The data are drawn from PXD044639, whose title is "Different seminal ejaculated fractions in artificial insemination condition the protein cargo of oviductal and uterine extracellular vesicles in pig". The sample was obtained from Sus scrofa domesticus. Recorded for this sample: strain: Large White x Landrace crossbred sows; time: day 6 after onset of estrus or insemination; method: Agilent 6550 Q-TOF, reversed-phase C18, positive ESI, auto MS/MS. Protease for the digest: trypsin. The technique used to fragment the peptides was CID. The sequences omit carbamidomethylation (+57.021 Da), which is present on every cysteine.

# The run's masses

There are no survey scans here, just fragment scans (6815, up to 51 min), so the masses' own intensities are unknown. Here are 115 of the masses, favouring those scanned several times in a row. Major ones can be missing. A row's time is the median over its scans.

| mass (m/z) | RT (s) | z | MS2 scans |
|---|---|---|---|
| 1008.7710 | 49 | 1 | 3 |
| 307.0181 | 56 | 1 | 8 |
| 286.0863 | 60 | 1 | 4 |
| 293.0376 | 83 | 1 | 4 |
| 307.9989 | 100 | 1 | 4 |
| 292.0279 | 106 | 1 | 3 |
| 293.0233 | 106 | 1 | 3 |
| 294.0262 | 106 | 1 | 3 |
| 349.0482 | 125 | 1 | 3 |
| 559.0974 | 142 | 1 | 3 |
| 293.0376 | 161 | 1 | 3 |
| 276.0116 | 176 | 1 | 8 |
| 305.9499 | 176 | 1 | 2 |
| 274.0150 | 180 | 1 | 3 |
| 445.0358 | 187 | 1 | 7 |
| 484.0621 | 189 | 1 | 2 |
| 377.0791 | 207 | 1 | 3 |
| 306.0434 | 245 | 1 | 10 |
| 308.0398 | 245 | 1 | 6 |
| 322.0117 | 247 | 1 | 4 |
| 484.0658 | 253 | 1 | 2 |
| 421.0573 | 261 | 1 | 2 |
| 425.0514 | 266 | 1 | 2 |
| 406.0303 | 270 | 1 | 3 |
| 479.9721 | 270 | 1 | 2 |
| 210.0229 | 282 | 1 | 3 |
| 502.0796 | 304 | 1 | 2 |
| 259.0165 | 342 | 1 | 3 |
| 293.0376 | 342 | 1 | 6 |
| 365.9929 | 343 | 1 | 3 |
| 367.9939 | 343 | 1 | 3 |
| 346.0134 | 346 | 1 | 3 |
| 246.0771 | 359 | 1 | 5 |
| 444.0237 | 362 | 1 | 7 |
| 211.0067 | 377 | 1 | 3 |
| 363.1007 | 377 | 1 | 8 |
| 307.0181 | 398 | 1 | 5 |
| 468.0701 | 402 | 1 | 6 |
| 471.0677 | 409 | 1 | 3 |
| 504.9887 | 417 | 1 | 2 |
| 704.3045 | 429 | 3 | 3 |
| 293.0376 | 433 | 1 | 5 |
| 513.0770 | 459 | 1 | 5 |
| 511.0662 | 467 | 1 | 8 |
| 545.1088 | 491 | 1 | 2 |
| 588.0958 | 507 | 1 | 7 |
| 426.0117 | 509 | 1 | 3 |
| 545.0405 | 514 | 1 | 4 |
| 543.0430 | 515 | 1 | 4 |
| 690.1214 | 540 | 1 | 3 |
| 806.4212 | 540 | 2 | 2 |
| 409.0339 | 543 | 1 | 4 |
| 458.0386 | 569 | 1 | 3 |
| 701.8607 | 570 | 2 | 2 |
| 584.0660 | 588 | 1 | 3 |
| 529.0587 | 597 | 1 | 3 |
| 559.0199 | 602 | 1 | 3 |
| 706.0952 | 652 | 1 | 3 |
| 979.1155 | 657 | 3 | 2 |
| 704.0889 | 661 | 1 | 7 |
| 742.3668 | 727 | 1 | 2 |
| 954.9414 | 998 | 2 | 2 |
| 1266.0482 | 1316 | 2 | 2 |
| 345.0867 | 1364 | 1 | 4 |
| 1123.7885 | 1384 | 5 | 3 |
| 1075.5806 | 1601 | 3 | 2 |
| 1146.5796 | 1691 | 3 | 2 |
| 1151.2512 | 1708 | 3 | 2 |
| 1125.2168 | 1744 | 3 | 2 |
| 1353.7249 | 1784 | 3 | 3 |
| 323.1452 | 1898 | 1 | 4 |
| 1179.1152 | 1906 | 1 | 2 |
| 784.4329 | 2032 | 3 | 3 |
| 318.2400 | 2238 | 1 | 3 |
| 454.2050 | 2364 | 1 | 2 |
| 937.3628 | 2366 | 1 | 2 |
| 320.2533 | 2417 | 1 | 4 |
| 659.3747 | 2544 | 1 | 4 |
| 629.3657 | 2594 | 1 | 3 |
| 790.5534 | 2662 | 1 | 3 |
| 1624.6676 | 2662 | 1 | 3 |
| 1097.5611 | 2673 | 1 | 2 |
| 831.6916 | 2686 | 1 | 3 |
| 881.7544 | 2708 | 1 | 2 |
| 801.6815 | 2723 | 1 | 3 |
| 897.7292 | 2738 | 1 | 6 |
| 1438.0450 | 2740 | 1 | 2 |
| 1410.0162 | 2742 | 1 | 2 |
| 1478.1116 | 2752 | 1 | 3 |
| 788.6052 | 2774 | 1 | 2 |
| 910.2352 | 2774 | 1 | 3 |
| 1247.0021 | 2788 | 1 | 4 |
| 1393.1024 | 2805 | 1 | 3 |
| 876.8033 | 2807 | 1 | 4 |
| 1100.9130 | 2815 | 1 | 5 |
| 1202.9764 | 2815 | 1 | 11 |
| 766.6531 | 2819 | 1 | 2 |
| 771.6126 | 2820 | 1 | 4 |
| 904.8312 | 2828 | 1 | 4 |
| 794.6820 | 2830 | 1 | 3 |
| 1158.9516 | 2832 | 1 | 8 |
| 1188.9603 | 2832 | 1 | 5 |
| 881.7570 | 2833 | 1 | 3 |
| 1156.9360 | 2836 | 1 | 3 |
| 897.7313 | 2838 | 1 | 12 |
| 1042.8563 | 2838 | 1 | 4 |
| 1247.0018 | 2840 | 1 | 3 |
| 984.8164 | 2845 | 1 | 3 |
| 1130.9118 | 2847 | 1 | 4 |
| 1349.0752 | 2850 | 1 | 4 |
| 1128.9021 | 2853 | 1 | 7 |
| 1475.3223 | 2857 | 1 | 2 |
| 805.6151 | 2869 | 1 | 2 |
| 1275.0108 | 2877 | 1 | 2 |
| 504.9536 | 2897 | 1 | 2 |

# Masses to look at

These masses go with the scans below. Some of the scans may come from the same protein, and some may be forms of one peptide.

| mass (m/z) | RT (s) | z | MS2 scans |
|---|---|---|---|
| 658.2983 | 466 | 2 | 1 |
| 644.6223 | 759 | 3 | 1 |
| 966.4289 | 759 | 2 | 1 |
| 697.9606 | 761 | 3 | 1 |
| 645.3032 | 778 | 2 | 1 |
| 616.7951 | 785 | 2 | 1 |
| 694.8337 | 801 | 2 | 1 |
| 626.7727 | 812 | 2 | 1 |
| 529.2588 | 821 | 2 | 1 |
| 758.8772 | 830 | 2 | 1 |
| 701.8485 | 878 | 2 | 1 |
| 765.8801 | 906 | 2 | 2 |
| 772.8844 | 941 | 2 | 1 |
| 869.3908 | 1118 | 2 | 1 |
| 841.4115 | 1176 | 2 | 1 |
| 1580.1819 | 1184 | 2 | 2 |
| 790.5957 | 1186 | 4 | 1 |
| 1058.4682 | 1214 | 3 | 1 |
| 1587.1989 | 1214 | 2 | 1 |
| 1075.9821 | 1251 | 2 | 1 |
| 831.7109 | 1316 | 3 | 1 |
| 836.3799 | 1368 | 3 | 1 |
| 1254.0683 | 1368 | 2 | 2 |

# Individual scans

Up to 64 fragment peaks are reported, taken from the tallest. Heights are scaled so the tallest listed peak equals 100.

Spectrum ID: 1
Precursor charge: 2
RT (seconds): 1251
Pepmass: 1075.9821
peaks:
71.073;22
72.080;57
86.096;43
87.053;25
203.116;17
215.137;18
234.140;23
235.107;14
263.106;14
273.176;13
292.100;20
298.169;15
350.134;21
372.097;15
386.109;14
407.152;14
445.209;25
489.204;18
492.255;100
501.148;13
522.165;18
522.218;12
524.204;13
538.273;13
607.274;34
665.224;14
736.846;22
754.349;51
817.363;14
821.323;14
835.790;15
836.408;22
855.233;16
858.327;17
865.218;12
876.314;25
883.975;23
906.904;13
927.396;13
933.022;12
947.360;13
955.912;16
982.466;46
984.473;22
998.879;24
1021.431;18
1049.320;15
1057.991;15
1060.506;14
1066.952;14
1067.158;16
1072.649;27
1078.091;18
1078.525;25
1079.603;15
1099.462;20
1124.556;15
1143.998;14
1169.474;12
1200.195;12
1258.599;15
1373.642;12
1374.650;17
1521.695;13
Matches:
1) LEGGCNFDYIEVFDGPYR (good, 85%)
Peak annotations: 72.080 -> imm. V | 86.096 -> imm. L/I | 215.137 -> a2 | 492.255 -> y4 | 607.274 -> y5 | 754.349 -> y6 | 836.408 -> y7-NH3 | 876.314 -> b8-NH3 | 982.466 -> y8 | 1066.952 -> p-H2O++ | 1078.525 -> y9-NH3 | 1169.474 -> b10 | 1258.599 -> y10 | 1373.642 -> y11 | 1374.650 -> y11 M+1

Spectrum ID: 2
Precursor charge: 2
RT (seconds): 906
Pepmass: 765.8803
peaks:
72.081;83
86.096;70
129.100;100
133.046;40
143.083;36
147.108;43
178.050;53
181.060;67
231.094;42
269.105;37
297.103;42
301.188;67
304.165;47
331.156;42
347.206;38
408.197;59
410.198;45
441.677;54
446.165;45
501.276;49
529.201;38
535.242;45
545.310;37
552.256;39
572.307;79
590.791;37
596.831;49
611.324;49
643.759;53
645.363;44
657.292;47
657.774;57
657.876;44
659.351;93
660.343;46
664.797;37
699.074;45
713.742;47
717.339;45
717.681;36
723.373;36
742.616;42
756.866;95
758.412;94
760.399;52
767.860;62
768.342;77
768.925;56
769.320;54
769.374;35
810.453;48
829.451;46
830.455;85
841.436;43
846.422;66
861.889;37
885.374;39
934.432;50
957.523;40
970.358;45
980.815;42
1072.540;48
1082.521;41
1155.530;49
Matches:
1) QLGCGWAVSAPGSAR[Methyl] (good, 85%)
Peak annotations: 72.081 -> imm. V | 86.096 -> imm. L/I | 347.206 -> y3 | 501.276 -> y5 | 572.307 -> y6 | 659.351 -> y7 | 756.866 -> p-H2O++ | 758.412 -> y8 | 829.451 -> y9 | 1072.540 -> y11

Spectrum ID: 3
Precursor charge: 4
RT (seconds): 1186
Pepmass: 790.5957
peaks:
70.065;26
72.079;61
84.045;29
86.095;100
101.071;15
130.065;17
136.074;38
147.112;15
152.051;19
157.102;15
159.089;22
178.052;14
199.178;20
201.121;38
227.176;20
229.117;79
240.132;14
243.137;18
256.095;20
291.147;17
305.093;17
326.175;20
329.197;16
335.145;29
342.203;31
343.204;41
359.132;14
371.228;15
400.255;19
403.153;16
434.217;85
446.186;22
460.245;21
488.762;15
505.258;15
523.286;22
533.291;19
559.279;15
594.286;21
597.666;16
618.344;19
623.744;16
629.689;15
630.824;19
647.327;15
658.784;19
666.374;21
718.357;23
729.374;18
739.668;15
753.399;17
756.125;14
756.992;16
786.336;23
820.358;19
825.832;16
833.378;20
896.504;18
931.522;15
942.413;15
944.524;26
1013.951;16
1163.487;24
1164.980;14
Matches:
1) VEILYQGSWGTVCDDSWDTNDANVVCR (good, 90%)
Peak annotations: 72.079 -> imm. V | 84.045 -> imm. E-H2O | 86.095 -> imm. L/I | 101.071 -> imm. Q | 136.074 -> imm. Y | 159.089 -> imm. W | 201.121 -> a2 | 229.117 -> b2 | 335.145 -> y2 | 342.203 -> b3 | 434.217 -> y3 | 533.291 -> y4 | 618.344 -> b5 | 647.327 -> y5 | 718.357 -> y6 | 729.374 -> b6-NH3 | 786.336 -> p-NH3++++ | 833.378 -> y7 | 1163.487 -> y10

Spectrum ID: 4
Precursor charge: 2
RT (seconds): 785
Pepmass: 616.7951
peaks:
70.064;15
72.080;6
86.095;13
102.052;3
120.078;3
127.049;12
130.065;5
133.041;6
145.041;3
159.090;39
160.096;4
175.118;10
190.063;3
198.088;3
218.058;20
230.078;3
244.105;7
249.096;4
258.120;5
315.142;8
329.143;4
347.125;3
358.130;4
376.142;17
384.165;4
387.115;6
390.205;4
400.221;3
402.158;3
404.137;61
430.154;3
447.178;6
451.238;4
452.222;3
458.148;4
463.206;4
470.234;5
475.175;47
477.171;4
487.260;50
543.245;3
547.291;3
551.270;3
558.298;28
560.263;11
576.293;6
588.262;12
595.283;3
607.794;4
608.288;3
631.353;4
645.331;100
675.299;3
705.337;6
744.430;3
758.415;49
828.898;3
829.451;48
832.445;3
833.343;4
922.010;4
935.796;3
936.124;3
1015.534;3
Matches:
1) CGWAISAPGSAR (firm, 99%)
Peak annotations: 70.064 -> imm. P | 86.095 -> imm. L/I | 133.041 -> a1 | 159.090 -> imm. W | 175.118 -> y1 | 190.063 -> a2 | 218.058 -> b2 | 244.105 -> internal-GW | 315.142 -> internal-GWA | 376.142 -> a3 | 390.205 -> y4 | 404.137 -> b3 | 447.178 -> a4 | 470.234 -> y5-NH3 | 475.175 -> b4 | 487.260 -> y5 | 558.298 -> y6 | 560.263 -> a5 | 588.262 -> b5 | 607.794 -> p-H2O++ | 608.288 -> p-NH3++ | 645.331 -> y7 | 675.299 -> b6 | 758.415 -> y8 | 829.451 -> y9 | 1015.534 -> y10

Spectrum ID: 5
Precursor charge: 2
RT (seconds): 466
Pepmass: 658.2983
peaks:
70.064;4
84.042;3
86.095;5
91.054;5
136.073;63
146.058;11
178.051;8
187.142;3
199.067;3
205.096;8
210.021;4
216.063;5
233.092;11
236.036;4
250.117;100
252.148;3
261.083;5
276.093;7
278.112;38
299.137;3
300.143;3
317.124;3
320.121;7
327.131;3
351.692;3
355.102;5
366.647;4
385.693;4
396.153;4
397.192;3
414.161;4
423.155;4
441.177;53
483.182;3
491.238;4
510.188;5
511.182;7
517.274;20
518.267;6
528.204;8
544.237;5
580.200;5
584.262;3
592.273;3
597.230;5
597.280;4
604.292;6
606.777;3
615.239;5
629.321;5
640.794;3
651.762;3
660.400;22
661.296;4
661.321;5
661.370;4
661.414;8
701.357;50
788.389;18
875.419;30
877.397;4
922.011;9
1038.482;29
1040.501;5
Matches:
1) NYYSSPSPGSTR (good, 90%)
Peak annotations: 70.064 -> imm. P | 136.073 -> imm. Y | 250.117 -> a2 | 261.083 -> b2-NH3 | 278.112 -> b2 | 299.137 -> internal-YY-CO | 327.131 -> internal-YY | 385.693 -> y8-H2O++ | 396.153 -> internal-YYS-H2O | 414.161 -> internal-YYS | 441.177 -> b3 | 511.182 -> b4-NH3 | 517.274 -> y5 | 528.204 -> b4 | 592.273 -> y11-H2O++ | 597.230 -> b5-H2O | 615.239 -> b5 | 701.357 -> y7 | 788.389 -> y8 | 875.419 -> y9 | 1038.482 -> y10

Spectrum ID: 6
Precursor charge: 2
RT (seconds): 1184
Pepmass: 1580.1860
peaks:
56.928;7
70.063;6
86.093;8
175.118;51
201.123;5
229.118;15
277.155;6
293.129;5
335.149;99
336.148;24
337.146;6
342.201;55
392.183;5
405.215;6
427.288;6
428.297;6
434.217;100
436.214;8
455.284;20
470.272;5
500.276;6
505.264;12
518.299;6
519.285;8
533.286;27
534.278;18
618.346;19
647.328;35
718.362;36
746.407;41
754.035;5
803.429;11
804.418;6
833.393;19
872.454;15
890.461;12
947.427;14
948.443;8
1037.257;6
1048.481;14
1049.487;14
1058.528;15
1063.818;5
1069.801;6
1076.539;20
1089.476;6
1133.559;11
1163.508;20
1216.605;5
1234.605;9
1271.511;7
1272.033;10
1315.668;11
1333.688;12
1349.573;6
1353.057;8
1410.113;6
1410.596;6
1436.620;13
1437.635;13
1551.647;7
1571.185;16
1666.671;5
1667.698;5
The same neutral mass as scan 3, in a different charge state and at about the same time. The peaks in common include scan 3's b5, y2, y3, y4, y5, y6, y7 and y10.
Matches:
1) VEILYQGSWGTVCDDSWDTNDANVVCR (firm, 99%)
Peak annotations: 175.118 -> y1 | 201.123 -> a2 | 229.118 -> b2 | 277.155 -> internal-LY | 335.149 -> y2 | 342.201 -> b3 | 405.215 -> internal-LYQ | 427.288 -> a4 | 434.217 -> y3 | 455.284 -> b4 | 518.299 -> internal-ILYQ | 533.286 -> y4 | 618.346 -> b5 | 647.328 -> y5 | 718.362 -> y6 | 746.407 -> b6 | 803.429 -> b7 | 833.393 -> y7 | 872.454 -> b8-H2O | 890.461 -> b8 | 947.427 -> y8 | 1048.481 -> y9 | 1049.487 -> y9 M+1 | 1058.528 -> b9-H2O | 1076.539 -> b9 | 1133.559 -> b10 | 1163.508 -> y10 | 1216.605 -> b11-H2O | 1234.605 -> b11 | 1271.511 -> y22++ | 1315.668 -> b12-H2O | 1333.688 -> b12 | 1349.573 -> y11 | 1353.057 -> y23++ | 1436.620 -> y12 | 1437.635 -> y12 M+1 | 1551.647 -> y13 | 1571.185 -> p-H2O++ | 1666.671 -> y14

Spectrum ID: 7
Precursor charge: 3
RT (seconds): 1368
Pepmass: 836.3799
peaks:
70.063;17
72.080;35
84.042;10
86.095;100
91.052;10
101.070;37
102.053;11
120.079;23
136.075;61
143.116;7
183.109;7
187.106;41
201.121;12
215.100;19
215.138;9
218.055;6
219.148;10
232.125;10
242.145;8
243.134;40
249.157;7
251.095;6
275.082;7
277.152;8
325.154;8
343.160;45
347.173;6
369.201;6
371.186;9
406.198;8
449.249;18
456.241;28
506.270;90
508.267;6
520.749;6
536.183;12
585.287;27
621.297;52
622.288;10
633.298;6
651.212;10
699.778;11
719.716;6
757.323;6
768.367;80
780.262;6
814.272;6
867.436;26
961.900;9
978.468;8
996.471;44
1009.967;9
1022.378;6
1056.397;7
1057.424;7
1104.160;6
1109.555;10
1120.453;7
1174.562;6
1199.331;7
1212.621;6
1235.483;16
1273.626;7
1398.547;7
Matches:
1) DVQLEGGCNFDYIEVFDGPYR[Methyl] (good, 85%)
Peak annotations: 70.063 -> imm. P | 72.080 -> imm. V | 86.095 -> imm. L/I | 101.070 -> imm. Q | 120.079 -> imm. F | 136.075 -> imm. Y | 187.106 -> a2 | 215.100 -> b2 | 215.138 -> internal-LE-CO | 243.134 -> internal-LE | 249.157 -> internal-YI-CO | 275.082 -> internal-CN | 277.152 -> internal-YI | 325.154 -> b3-H2O | 343.160 -> b3 | 406.198 -> internal-YIE | 449.249 -> y3 | 456.241 -> b4 | 506.270 -> y4 | 585.287 -> b5 | 621.297 -> y5 | 768.367 -> y6 | 867.436 -> y7 | 961.900 -> y16++ | 978.468 -> y8-H2O | 996.471 -> y8 | 1109.555 -> y9 | 1120.453 -> b10 | 1235.483 -> b11 | 1398.547 -> b12

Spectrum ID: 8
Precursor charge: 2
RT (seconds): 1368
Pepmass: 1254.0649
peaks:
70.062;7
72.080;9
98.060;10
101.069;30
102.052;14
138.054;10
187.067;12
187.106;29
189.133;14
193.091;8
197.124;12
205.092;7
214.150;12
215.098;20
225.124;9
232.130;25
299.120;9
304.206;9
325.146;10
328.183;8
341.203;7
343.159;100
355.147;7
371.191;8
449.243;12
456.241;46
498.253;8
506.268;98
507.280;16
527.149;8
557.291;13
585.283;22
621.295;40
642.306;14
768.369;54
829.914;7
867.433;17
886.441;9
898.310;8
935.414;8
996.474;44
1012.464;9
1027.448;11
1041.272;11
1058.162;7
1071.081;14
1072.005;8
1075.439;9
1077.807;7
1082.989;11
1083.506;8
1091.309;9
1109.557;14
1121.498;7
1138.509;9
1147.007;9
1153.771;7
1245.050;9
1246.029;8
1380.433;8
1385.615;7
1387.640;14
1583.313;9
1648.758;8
Same neutral mass as scan 7, in a different charge state and at about the same time. Recurring here: scan 7's b5, y3, y4, y5, y6, y7, y8 and y9.
Matches:
1) DVQLEGGCNFDYIEVFDGPYR[Methyl] (good, 90%)
Peak annotations: 72.080 -> imm. V | 187.106 -> a2 | 189.133 -> y1 | 215.098 -> b2 | 325.146 -> b3-H2O | 343.159 -> b3 | 371.191 -> internal-QLE | 449.243 -> y3 | 456.241 -> b4 | 506.268 -> y4 | 557.291 -> a5 | 585.283 -> b5 | 621.295 -> y5 | 642.306 -> b6 | 768.369 -> y6 | 867.433 -> y7 | 996.474 -> y8 | 1082.989 -> y18++ | 1109.557 -> y9 | 1138.509 -> y19-NH3++ | 1147.007 -> y19++ | 1245.050 -> p-H2O++ | 1387.640 -> y11 | 1648.758 -> y13

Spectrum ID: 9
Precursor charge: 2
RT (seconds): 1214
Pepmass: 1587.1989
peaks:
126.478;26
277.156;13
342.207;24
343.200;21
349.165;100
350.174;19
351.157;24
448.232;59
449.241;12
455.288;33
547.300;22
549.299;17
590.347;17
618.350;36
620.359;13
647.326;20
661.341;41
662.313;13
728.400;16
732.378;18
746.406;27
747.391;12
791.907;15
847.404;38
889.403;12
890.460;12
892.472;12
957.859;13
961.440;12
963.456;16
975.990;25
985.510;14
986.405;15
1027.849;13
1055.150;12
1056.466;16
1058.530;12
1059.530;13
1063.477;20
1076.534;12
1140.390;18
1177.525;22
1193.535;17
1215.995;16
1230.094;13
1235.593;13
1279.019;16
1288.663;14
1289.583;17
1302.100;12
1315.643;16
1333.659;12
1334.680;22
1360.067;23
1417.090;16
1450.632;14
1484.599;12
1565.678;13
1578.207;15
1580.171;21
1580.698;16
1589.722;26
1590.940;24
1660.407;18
Compared with scan 6, this peptide measures about 14.03 Da heavier. The peaks in common include that scan's b3, b4, b5, b6, b8, b9 and b12. Moved by the same mass: that scan's y3 to 448.232, y4 to 547.300, y5 to 661.341, y6 to 732.378, y7 to 847.404.
Matches:
1) VEILYQGSWGTVCDDSWDTNDANVVCR[Methyl] (good, 90%)
Peak annotations: 277.156 -> internal-LY | 342.207 -> b3 | 349.165 -> y2 | 448.232 -> y3 | 455.288 -> b4 | 547.300 -> y4 | 618.350 -> b5 | 661.341 -> y5 | 728.400 -> b6-H2O | 732.378 -> y6 | 746.406 -> b6 | 847.404 -> y7 | 890.460 -> b8 | 961.440 -> y8 | 1058.530 -> b9-H2O | 1059.530 -> b9-NH3 | 1076.534 -> b9 | 1177.525 -> y10 | 1315.643 -> b12-H2O | 1333.659 -> b12 | 1360.067 -> y23++ | 1450.632 -> y12 | 1565.678 -> y13 | 1578.207 -> p-H2O++

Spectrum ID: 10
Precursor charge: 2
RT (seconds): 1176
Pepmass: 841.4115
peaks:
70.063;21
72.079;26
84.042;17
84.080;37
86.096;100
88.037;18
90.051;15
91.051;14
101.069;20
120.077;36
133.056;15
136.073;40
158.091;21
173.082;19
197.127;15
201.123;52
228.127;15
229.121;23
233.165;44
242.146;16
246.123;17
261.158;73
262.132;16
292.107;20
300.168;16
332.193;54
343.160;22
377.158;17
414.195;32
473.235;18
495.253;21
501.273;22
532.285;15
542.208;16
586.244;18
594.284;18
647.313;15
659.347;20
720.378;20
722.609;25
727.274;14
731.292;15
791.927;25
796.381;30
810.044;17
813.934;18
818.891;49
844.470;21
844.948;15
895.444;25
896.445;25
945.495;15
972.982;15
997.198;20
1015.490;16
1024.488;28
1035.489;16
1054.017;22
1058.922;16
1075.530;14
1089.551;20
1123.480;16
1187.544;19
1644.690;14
Matches:
1) FLAYYEVCSFVQR (firm, 99%)
Peak annotations: 72.079 -> imm. V | 86.096 -> imm. L/I | 158.091 -> y1-NH3 | 233.165 -> a2 | 261.158 -> b2 | 332.193 -> b3 | 495.253 -> b4 | 532.285 -> y4-NH3 | 594.284 -> y9++ | 796.381 -> y6 | 895.444 -> y7 | 896.445 -> y7 M+1 | 1024.488 -> y8 | 1187.544 -> y9

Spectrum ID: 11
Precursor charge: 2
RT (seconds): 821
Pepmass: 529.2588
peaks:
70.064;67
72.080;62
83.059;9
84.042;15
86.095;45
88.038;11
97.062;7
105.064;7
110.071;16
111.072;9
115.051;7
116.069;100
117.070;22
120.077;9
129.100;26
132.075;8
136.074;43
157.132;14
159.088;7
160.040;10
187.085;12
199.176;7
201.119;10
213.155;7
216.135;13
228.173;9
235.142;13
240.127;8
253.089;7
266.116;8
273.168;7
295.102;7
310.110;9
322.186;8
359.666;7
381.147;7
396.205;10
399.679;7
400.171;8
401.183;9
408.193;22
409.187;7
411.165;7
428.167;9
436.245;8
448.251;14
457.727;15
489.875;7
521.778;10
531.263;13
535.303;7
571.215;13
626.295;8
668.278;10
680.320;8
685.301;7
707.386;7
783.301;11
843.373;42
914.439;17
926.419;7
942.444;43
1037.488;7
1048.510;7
Matches: no confident match

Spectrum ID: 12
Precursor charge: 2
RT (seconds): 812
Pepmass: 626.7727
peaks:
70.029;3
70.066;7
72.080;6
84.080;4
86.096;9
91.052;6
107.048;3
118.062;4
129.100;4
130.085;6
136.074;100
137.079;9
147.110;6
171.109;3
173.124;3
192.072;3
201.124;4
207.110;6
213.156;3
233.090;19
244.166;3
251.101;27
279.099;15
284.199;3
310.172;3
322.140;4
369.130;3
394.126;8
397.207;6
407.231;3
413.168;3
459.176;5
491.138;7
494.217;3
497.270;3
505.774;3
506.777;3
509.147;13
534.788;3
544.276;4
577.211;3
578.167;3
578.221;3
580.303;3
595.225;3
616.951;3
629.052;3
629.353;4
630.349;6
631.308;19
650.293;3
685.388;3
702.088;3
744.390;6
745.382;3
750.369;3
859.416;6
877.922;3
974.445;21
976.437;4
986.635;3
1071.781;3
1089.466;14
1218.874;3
Matches:
1) YDDDISFSYK (firm, 99%)
Peak annotations: 84.080 -> imm. K-NH3 | 86.096 -> imm. L/I | 130.085 -> y1-NH3 | 136.074 -> imm. Y | 137.079 -> imm. Y M+1 | 147.110 -> y1 | 201.124 -> internal-IS | 251.101 -> a2 | 279.099 -> b2 | 310.172 -> y2 | 322.140 -> internal-SFS | 394.126 -> b3 | 397.207 -> y3 | 491.138 -> b4-H2O | 509.147 -> b4 | 544.276 -> y4 | 631.308 -> y5 | 744.390 -> y6 | 859.416 -> y7 | 974.445 -> y8 | 1089.466 -> y9

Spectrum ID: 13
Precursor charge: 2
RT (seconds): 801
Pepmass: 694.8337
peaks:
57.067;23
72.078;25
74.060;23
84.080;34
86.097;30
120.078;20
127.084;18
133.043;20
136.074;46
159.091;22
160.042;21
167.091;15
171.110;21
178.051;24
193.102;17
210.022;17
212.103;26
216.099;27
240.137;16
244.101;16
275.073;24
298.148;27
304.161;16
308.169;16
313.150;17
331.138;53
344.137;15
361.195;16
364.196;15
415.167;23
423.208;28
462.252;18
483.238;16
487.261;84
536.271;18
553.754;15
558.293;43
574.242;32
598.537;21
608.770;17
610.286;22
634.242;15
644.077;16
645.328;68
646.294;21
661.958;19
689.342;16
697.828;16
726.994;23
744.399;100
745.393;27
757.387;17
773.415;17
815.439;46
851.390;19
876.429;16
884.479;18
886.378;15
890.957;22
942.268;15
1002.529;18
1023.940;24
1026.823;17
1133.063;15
Matches:
1) LGCGWAVSAPGSAR (firm, 99%)
Peak annotations: 72.078 -> imm. V | 86.097 -> imm. L/I | 133.043 -> imm. C(cam) | 159.091 -> imm. W | 171.110 -> b2 | 216.099 -> internal-GSA | 313.150 -> internal-SAPG | 331.138 -> b3 | 364.196 -> y8-NH3++ | 487.261 -> y5 | 558.293 -> y6 | 574.242 -> b5 | 645.328 -> y7 | 744.399 -> y8 | 815.439 -> y9

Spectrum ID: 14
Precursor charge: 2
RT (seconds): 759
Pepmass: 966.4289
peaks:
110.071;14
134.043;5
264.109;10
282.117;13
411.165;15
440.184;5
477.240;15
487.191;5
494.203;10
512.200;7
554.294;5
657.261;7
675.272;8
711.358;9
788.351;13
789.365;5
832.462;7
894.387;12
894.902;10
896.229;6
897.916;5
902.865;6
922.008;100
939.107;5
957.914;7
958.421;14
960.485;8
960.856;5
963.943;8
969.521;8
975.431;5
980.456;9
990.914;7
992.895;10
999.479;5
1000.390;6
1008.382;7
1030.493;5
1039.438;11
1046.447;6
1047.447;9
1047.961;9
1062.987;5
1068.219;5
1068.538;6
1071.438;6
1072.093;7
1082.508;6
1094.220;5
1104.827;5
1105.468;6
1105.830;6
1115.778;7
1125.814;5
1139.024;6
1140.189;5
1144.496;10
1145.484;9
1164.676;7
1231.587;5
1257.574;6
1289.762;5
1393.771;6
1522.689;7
Matches:
1) SGHETYLWSCPHSGWK (firm, 99%)
Peak annotations: 110.071 -> imm. H | 264.109 -> b3-H2O | 282.117 -> b3 | 411.165 -> b4 | 477.240 -> y4 | 494.203 -> b5-H2O | 512.200 -> b5 | 657.261 -> b6-H2O | 675.272 -> b6 | 711.358 -> y6 | 788.351 -> b7 | 894.387 -> y14++ | 957.914 -> p-NH3++ | 958.421 -> y8 | 1144.496 -> y9 | 1257.574 -> y10

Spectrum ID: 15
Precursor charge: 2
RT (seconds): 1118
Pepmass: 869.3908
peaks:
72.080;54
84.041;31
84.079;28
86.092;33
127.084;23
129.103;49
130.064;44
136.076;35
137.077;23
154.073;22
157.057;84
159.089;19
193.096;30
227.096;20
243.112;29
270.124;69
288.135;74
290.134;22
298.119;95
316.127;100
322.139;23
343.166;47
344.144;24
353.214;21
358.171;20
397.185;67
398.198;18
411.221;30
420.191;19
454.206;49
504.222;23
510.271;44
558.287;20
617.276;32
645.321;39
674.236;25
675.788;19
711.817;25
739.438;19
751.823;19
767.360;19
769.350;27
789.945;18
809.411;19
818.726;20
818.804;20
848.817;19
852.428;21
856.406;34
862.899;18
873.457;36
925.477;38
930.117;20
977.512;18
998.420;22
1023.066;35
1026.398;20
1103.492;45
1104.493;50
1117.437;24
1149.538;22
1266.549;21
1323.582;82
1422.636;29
Matches: no reliable match

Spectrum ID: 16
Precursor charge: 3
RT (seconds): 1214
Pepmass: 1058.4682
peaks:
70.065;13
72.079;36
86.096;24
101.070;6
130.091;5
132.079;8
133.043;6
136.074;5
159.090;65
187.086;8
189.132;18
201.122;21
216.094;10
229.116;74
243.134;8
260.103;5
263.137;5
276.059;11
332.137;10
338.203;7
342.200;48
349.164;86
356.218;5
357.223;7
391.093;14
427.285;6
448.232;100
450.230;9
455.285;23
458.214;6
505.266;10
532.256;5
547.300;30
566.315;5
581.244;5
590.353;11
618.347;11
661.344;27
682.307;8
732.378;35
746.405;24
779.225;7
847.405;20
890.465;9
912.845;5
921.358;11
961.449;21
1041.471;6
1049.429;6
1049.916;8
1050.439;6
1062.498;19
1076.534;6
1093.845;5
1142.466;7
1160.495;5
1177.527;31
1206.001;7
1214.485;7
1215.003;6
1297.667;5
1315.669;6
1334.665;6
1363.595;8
Same neutral mass as scan 9, at another charge and at about the same time. Recurring here: scan 9's y2, y3, y4, y5, y6, y7, y8 and y10.
Matches:
1) VEILYQGSWGTVCDDSWDTNDANVVCR[Methyl] (good, 90%)
Peak annotations: 72.079 -> imm. V | 86.096 -> imm. L/I | 101.070 -> imm. Q | 133.043 -> imm. C(cam) | 136.074 -> imm. Y | 159.090 -> imm. W | 189.132 -> y1 | 201.122 -> a2 | 229.116 -> b2 | 243.134 -> internal-EI | 260.103 -> internal-VC | 332.137 -> y2-NH3 | 338.203 -> internal-EIL-H2O | 342.200 -> b3 | 349.164 -> y2 | 356.218 -> internal-EIL | 391.093 -> internal-CDD | 448.232 -> y3 | 455.285 -> b4 | 547.300 -> y4 | 590.353 -> a5 | 618.347 -> b5 | 661.344 -> y5 | 682.307 -> y11++ | 732.378 -> y6 | 746.405 -> b6 | 847.405 -> y7 | 890.465 -> b8 | 961.449 -> y8 | 1049.429 -> y18++ | 1062.498 -> y9 | 1076.534 -> b9 | 1142.466 -> y19++ | 1160.495 -> y10-NH3 | 1177.527 -> y10 | 1206.001 -> y21-NH3++ | 1214.485 -> y21++ | 1315.669 -> b12-H2O | 1363.595 -> y11

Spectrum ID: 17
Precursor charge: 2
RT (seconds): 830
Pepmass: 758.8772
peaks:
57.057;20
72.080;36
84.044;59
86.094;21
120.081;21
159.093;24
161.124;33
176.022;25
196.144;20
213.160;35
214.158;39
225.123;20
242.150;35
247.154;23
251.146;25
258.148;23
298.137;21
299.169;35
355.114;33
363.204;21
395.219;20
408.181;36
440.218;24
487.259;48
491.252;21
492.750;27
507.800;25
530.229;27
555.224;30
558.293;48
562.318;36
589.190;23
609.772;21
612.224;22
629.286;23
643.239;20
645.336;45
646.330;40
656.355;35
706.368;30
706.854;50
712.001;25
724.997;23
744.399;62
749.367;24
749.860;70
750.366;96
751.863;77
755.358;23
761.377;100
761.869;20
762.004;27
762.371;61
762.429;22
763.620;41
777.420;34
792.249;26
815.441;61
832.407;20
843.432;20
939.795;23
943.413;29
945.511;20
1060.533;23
Compared with scan 2, this peptide measures about 14.01 Da lighter. Shifted by that mass: that scan's y5 to 487.259, y6 to 558.293, y7 to 645.336, y8 to 744.399, y9 to 815.441.
Matches:
1) QLGCGWAVSAPGSAR (good, 95%)
Peak annotations: 72.080 -> imm. V | 84.044 -> imm. Q-NH3 | 86.094 -> imm. L/I | 159.093 -> imm. W | 214.158 -> a2 | 225.123 -> b2-NH3 | 242.150 -> b2 | 299.169 -> b3 | 487.259 -> y5 | 492.750 -> y10-NH3++ | 558.293 -> y6 | 629.286 -> y13-H2O++ | 645.336 -> y7 | 744.399 -> y8 | 749.860 -> p-H2O++ | 750.366 -> p-NH3++ | 815.441 -> y9

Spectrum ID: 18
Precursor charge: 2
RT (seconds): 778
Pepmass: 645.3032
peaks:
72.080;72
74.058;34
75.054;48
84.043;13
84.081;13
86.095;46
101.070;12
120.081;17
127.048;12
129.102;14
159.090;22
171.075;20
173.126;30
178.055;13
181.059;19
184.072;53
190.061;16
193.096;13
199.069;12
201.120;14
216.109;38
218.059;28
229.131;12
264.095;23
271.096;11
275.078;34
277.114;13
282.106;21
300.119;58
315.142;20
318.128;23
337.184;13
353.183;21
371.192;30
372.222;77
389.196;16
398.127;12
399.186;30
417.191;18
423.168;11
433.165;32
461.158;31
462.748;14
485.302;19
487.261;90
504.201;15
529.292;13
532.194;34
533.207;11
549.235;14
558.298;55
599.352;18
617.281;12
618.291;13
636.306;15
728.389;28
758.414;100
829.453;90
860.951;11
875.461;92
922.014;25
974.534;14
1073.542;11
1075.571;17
Against scan 4, the neutral mass is about 57.02 Da heavier. Shared peaks include scan 4's y5, y6, y8 and y9. Shifted by that mass: scan 4's b2 to 275.078 (b3 here), b3 to 461.158 (b4 here), b4 to 532.194 (b5 here).
Matches:
1) GCGWAISAPGSAR (firm, 99%)
Peak annotations: 86.095 -> imm. L/I | 159.090 -> imm. W | 190.061 -> a2 | 218.059 -> b2 | 229.131 -> y2-NH3 | 275.078 -> b3 | 315.142 -> internal-GWA | 371.192 -> y8-NH3++ | 433.165 -> a4 | 461.158 -> b4 | 487.261 -> y5 | 504.201 -> a5 | 532.194 -> b5 | 558.298 -> y6 | 636.306 -> p-H2O++ | 758.414 -> y8 | 829.453 -> y9

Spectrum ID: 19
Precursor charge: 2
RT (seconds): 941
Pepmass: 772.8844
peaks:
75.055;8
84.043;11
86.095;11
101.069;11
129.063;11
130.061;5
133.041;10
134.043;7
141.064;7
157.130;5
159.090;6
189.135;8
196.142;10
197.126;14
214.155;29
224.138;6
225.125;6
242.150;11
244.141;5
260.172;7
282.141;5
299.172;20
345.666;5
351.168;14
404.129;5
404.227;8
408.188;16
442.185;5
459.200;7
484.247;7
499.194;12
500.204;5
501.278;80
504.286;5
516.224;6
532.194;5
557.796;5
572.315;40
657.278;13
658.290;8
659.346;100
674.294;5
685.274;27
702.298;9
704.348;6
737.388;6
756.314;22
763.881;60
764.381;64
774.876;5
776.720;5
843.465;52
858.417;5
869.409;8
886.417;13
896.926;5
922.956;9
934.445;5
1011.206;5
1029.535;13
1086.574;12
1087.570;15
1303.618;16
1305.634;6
Matches:
1) QLGCGWAISAPGSAR[Methyl] (good, 90%)
Peak annotations: 84.043 -> imm. Q-NH3 | 86.095 -> imm. L/I | 159.090 -> imm. W | 189.135 -> y1 | 214.155 -> a2 | 224.138 -> b2-H2O | 225.125 -> b2-NH3 | 242.150 -> b2 | 260.172 -> y2 | 282.141 -> b3-NH3 | 299.172 -> b3 | 404.227 -> y4 | 459.200 -> b4 | 484.247 -> y5-NH3 | 499.194 -> b5-NH3 | 501.278 -> y5 | 516.224 -> b5 | 572.315 -> y6 | 659.346 -> y7 | 685.274 -> b6-NH3 | 702.298 -> b6 | 756.314 -> b7-NH3 | 763.881 -> p-H2O++ | 764.381 -> p-NH3++ | 843.465 -> y9 | 869.409 -> b8-NH3 | 886.417 -> b8 | 1029.535 -> y10 | 1086.574 -> y11 | 1087.570 -> y11 M+1 | 1303.618 -> y13

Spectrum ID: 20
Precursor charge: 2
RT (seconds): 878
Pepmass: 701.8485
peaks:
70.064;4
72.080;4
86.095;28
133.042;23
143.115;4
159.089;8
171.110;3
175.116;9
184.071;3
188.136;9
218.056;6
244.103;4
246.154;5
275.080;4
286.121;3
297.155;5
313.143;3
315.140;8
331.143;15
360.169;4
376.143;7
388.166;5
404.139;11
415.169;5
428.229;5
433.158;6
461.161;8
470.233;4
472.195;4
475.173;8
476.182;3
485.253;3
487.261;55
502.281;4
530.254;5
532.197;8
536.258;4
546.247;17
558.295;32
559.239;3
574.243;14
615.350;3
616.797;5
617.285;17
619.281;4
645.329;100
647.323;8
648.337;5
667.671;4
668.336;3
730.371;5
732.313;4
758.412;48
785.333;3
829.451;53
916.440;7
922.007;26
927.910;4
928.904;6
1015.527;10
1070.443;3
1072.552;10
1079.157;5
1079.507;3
Relative to scan 18, this peptide measures about 113.09 Da heavier. Shared peaks include that scan's y5, y6, y8 and y9. Shifted by that mass: that scan's b2 to 331.143 (b3 here), b3 to 388.166 (b4 here), b4 to 574.243 (b5 here).
Matches:
1) LGCGWAISAPGSAR (firm, 99%)
Peak annotations: 70.064 -> imm. P | 86.095 -> imm. L/I | 133.042 -> imm. C(cam) | 159.089 -> imm. W | 171.110 -> b2 | 175.116 -> y1 | 246.154 -> y2 | 275.080 -> internal-GCG | 331.143 -> b3 | 360.169 -> a4 | 388.166 -> b4 | 404.139 -> internal-CGW | 428.229 -> internal-GWAI | 461.161 -> internal-GCGW | 470.233 -> y5-NH3 | 475.173 -> internal-CGWA | 487.261 -> y5 | 546.247 -> a5 | 558.295 -> y6 | 574.243 -> b5 | 616.797 -> y12++ | 645.329 -> y7 | 758.412 -> y8 | 829.451 -> y9 | 916.440 -> b9 | 1015.527 -> y10 | 1072.552 -> y11

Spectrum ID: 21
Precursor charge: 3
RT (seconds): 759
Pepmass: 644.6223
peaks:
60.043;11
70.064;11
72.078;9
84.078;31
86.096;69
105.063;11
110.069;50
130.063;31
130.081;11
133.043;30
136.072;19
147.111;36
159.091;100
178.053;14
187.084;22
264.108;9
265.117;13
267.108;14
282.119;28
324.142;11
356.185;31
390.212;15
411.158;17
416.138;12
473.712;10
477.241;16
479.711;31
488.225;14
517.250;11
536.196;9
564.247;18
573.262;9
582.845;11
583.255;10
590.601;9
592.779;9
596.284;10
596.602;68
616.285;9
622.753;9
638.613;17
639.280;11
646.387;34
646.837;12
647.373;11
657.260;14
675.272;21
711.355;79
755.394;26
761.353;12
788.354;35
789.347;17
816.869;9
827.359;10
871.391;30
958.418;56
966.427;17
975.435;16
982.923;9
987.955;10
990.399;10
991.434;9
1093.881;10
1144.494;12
Same neutral mass as scan 14, at another charge and at about the same time. The peaks in common include that scan's b3, b4, b6, b7, y4, y6, y8 and y9.
Matches:
1) SGHETYLWSCPHSGWK (firm, 99%)
Peak annotations: 60.043 -> a1 | 70.064 -> imm. P | 86.096 -> imm. L/I | 110.069 -> imm. H | 133.043 -> imm. C(cam) | 147.111 -> y1 | 159.091 -> imm. W | 264.108 -> b3-H2O | 265.117 -> internal-TY | 267.108 -> internal-HE | 282.119 -> b3 | 356.185 -> y6++ | 390.212 -> y3 | 411.158 -> b4 | 477.241 -> y4 | 479.711 -> y8++ | 564.247 -> y9-NH3++ | 596.284 -> y5-H2O | 596.602 -> y14+++ | 638.613 -> p-H2O+++ | 657.260 -> b6-H2O | 675.272 -> b6 | 711.355 -> y6 | 761.353 -> y12++ | 788.354 -> b7 | 816.869 -> y13-H2O++ | 871.391 -> y7 | 958.418 -> y8 | 966.427 -> p++ | 1144.494 -> y9

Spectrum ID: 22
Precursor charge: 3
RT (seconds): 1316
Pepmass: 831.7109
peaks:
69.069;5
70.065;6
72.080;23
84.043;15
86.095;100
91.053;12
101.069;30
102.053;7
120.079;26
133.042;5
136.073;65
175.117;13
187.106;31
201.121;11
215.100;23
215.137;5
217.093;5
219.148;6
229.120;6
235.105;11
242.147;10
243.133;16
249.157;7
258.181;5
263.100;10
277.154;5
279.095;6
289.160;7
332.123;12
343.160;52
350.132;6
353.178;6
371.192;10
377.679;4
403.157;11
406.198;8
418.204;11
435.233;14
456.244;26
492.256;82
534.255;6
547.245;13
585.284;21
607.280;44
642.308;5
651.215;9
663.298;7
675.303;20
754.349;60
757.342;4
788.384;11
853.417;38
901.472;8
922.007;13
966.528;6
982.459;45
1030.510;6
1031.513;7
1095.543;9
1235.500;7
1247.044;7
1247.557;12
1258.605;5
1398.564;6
Compared with scan 8, the neutral mass is about 14.00 Da lighter. The peaks in common include that scan's b2, b3, b4, b5 and b6. Shifted by that mass: that scan's y3 to 435.233, y4 to 492.256, y5 to 607.280, y6 to 754.349, y7 to 853.417.
Matches:
1) DVQLEGGCNFDYIEVFDGPYR (firm, 99%)
Peak annotations: 70.065 -> imm. P | 72.080 -> imm. V | 86.095 -> imm. L/I | 101.069 -> imm. Q | 102.053 -> imm. E | 120.079 -> imm. F | 133.042 -> imm. C(cam) | 136.073 -> imm. Y | 175.117 -> y1 | 187.106 -> a2 | 215.100 -> b2 | 215.137 -> internal-LE-CO | 235.105 -> internal-FD-CO | 242.147 -> internal-QL | 243.133 -> internal-LE | 249.157 -> internal-YI-CO | 263.100 -> internal-FD | 277.154 -> internal-YI | 279.095 -> internal-DY | 343.160 -> b3 | 353.178 -> internal-QLE-H2O | 371.192 -> internal-QLE | 377.679 -> y6++ | 406.198 -> internal-YIE | 418.204 -> y3-NH3 | 435.233 -> y3 | 456.244 -> b4 | 492.256 -> y4 | 585.284 -> b5 | 607.280 -> y5 | 642.308 -> b6 | 754.349 -> y6 | 853.417 -> y7 | 982.459 -> y8 | 1095.543 -> y9 | 1235.500 -> b11 | 1247.044 -> p++ | 1258.605 -> y10 | 1398.564 -> b12

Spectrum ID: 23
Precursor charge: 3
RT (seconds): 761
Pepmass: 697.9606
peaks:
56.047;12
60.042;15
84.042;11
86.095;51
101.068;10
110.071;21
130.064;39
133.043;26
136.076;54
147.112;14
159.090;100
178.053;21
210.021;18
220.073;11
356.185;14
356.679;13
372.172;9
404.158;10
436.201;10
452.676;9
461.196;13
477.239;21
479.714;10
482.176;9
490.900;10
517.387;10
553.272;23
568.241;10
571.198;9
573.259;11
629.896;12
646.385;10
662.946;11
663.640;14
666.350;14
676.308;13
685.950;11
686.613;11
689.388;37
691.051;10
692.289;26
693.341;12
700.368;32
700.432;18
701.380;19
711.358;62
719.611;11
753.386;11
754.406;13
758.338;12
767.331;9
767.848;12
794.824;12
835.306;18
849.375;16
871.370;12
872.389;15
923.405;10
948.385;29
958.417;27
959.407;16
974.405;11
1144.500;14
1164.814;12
Against scan 21, this peptide measures about 160.01 Da heavier. Shared peaks include that scan's y1, y4, y6, y6++, y8, y8++ and y9. Moved by the same mass: scan 21's b6 to 835.306 (b7 here), b7 to 948.385 (b8 here).
Matches:
1) CSGHETYLWSCPHSGWK (firm, 99%)
Peak annotations: 86.095 -> imm. L/I | 110.071 -> imm. H | 133.043 -> a1 | 136.076 -> imm. Y | 147.112 -> y1 | 159.090 -> imm. W | 220.073 -> a2 | 356.185 -> y6++ | 436.201 -> y7++ | 477.239 -> y4 | 479.714 -> y8++ | 571.198 -> b5 | 692.289 -> p-NH3+++ | 693.341 -> y6-H2O | 711.358 -> y6 | 835.306 -> b7 | 948.385 -> b8 | 958.417 -> y8 | 1144.500 -> y9

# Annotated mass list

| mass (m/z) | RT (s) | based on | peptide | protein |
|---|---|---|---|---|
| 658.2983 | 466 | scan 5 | NYYSSPSPGSTR | a variant or close relative of DMBT1 |
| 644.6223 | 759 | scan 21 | SGHETYLWSCPHSGWK | DMBT1 |
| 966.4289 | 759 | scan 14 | SGHETYLWSCPHSGWK | DMBT1 |
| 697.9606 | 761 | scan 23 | CSGHETYLWSCPHSGWK | DMBT1 |
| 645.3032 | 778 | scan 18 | GCGWAISAPGSAR | a variant or close relative of DMBT1 |
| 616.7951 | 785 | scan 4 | CGWAISAPGSAR | a variant or close relative of DMBT1 |
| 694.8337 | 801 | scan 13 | LGCGWAVSAPGSAR | DMBT1 |
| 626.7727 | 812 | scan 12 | YDDDISFSYK | OVGP1 |
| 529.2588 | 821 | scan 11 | unknown | - |
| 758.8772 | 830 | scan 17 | QLGCGWAVSAPGSAR | DMBT1 |
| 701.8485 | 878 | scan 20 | LGCGWAISAPGSAR | a variant or close relative of DMBT1 |
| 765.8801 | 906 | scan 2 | QLGCGWAVSAPGSAR[Methyl] | DMBT1 |
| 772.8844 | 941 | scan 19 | QLGCGWAISAPGSAR[Methyl] | a variant or close relative of DMBT1 |
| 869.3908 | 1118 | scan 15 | unknown | - |
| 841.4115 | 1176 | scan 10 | FLAYYEVCSFVQR | OVGP1 |
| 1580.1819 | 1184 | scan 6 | VEILYQGSWGTVCDDSWDTNDANVVCR | DMBT1 |
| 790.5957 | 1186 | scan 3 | VEILYQGSWGTVCDDSWDTNDANVVCR | DMBT1 |
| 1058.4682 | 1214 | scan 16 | VEILYQGSWGTVCDDSWDTNDANVVCR[Methyl] | DMBT1 |
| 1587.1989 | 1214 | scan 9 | VEILYQGSWGTVCDDSWDTNDANVVCR[Methyl] | DMBT1 |
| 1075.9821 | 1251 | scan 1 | LEGGCNFDYIEVFDGPYR | a variant or close relative of DMBT1 |
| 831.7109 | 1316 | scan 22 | DVQLEGGCNFDYIEVFDGPYR | a variant or close relative of DMBT1 |
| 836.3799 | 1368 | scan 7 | DVQLEGGCNFDYIEVFDGPYR[Methyl] | a variant or close relative of DMBT1 |
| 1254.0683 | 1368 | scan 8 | DVQLEGGCNFDYIEVFDGPYR[Methyl] | a variant or close relative of DMBT1 |

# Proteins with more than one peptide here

- Scans 1, 2, 3, 4, 5, 6, 7, 8, 9, 13, 14, 16, 17, 18, 19, 20, 21, 22 and 23: 12 peptides of Scavenger receptor cysteine-rich domain-containing protein DMBT1 (DMBT1, Q4A3R3) or of its close relatives.
- Scans 10 and 12: 2 peptides of Oviduct-specific glycoprotein (OVGP1, Q28990). These scans cover residues 296-308 and 331-340 of its 527 residues.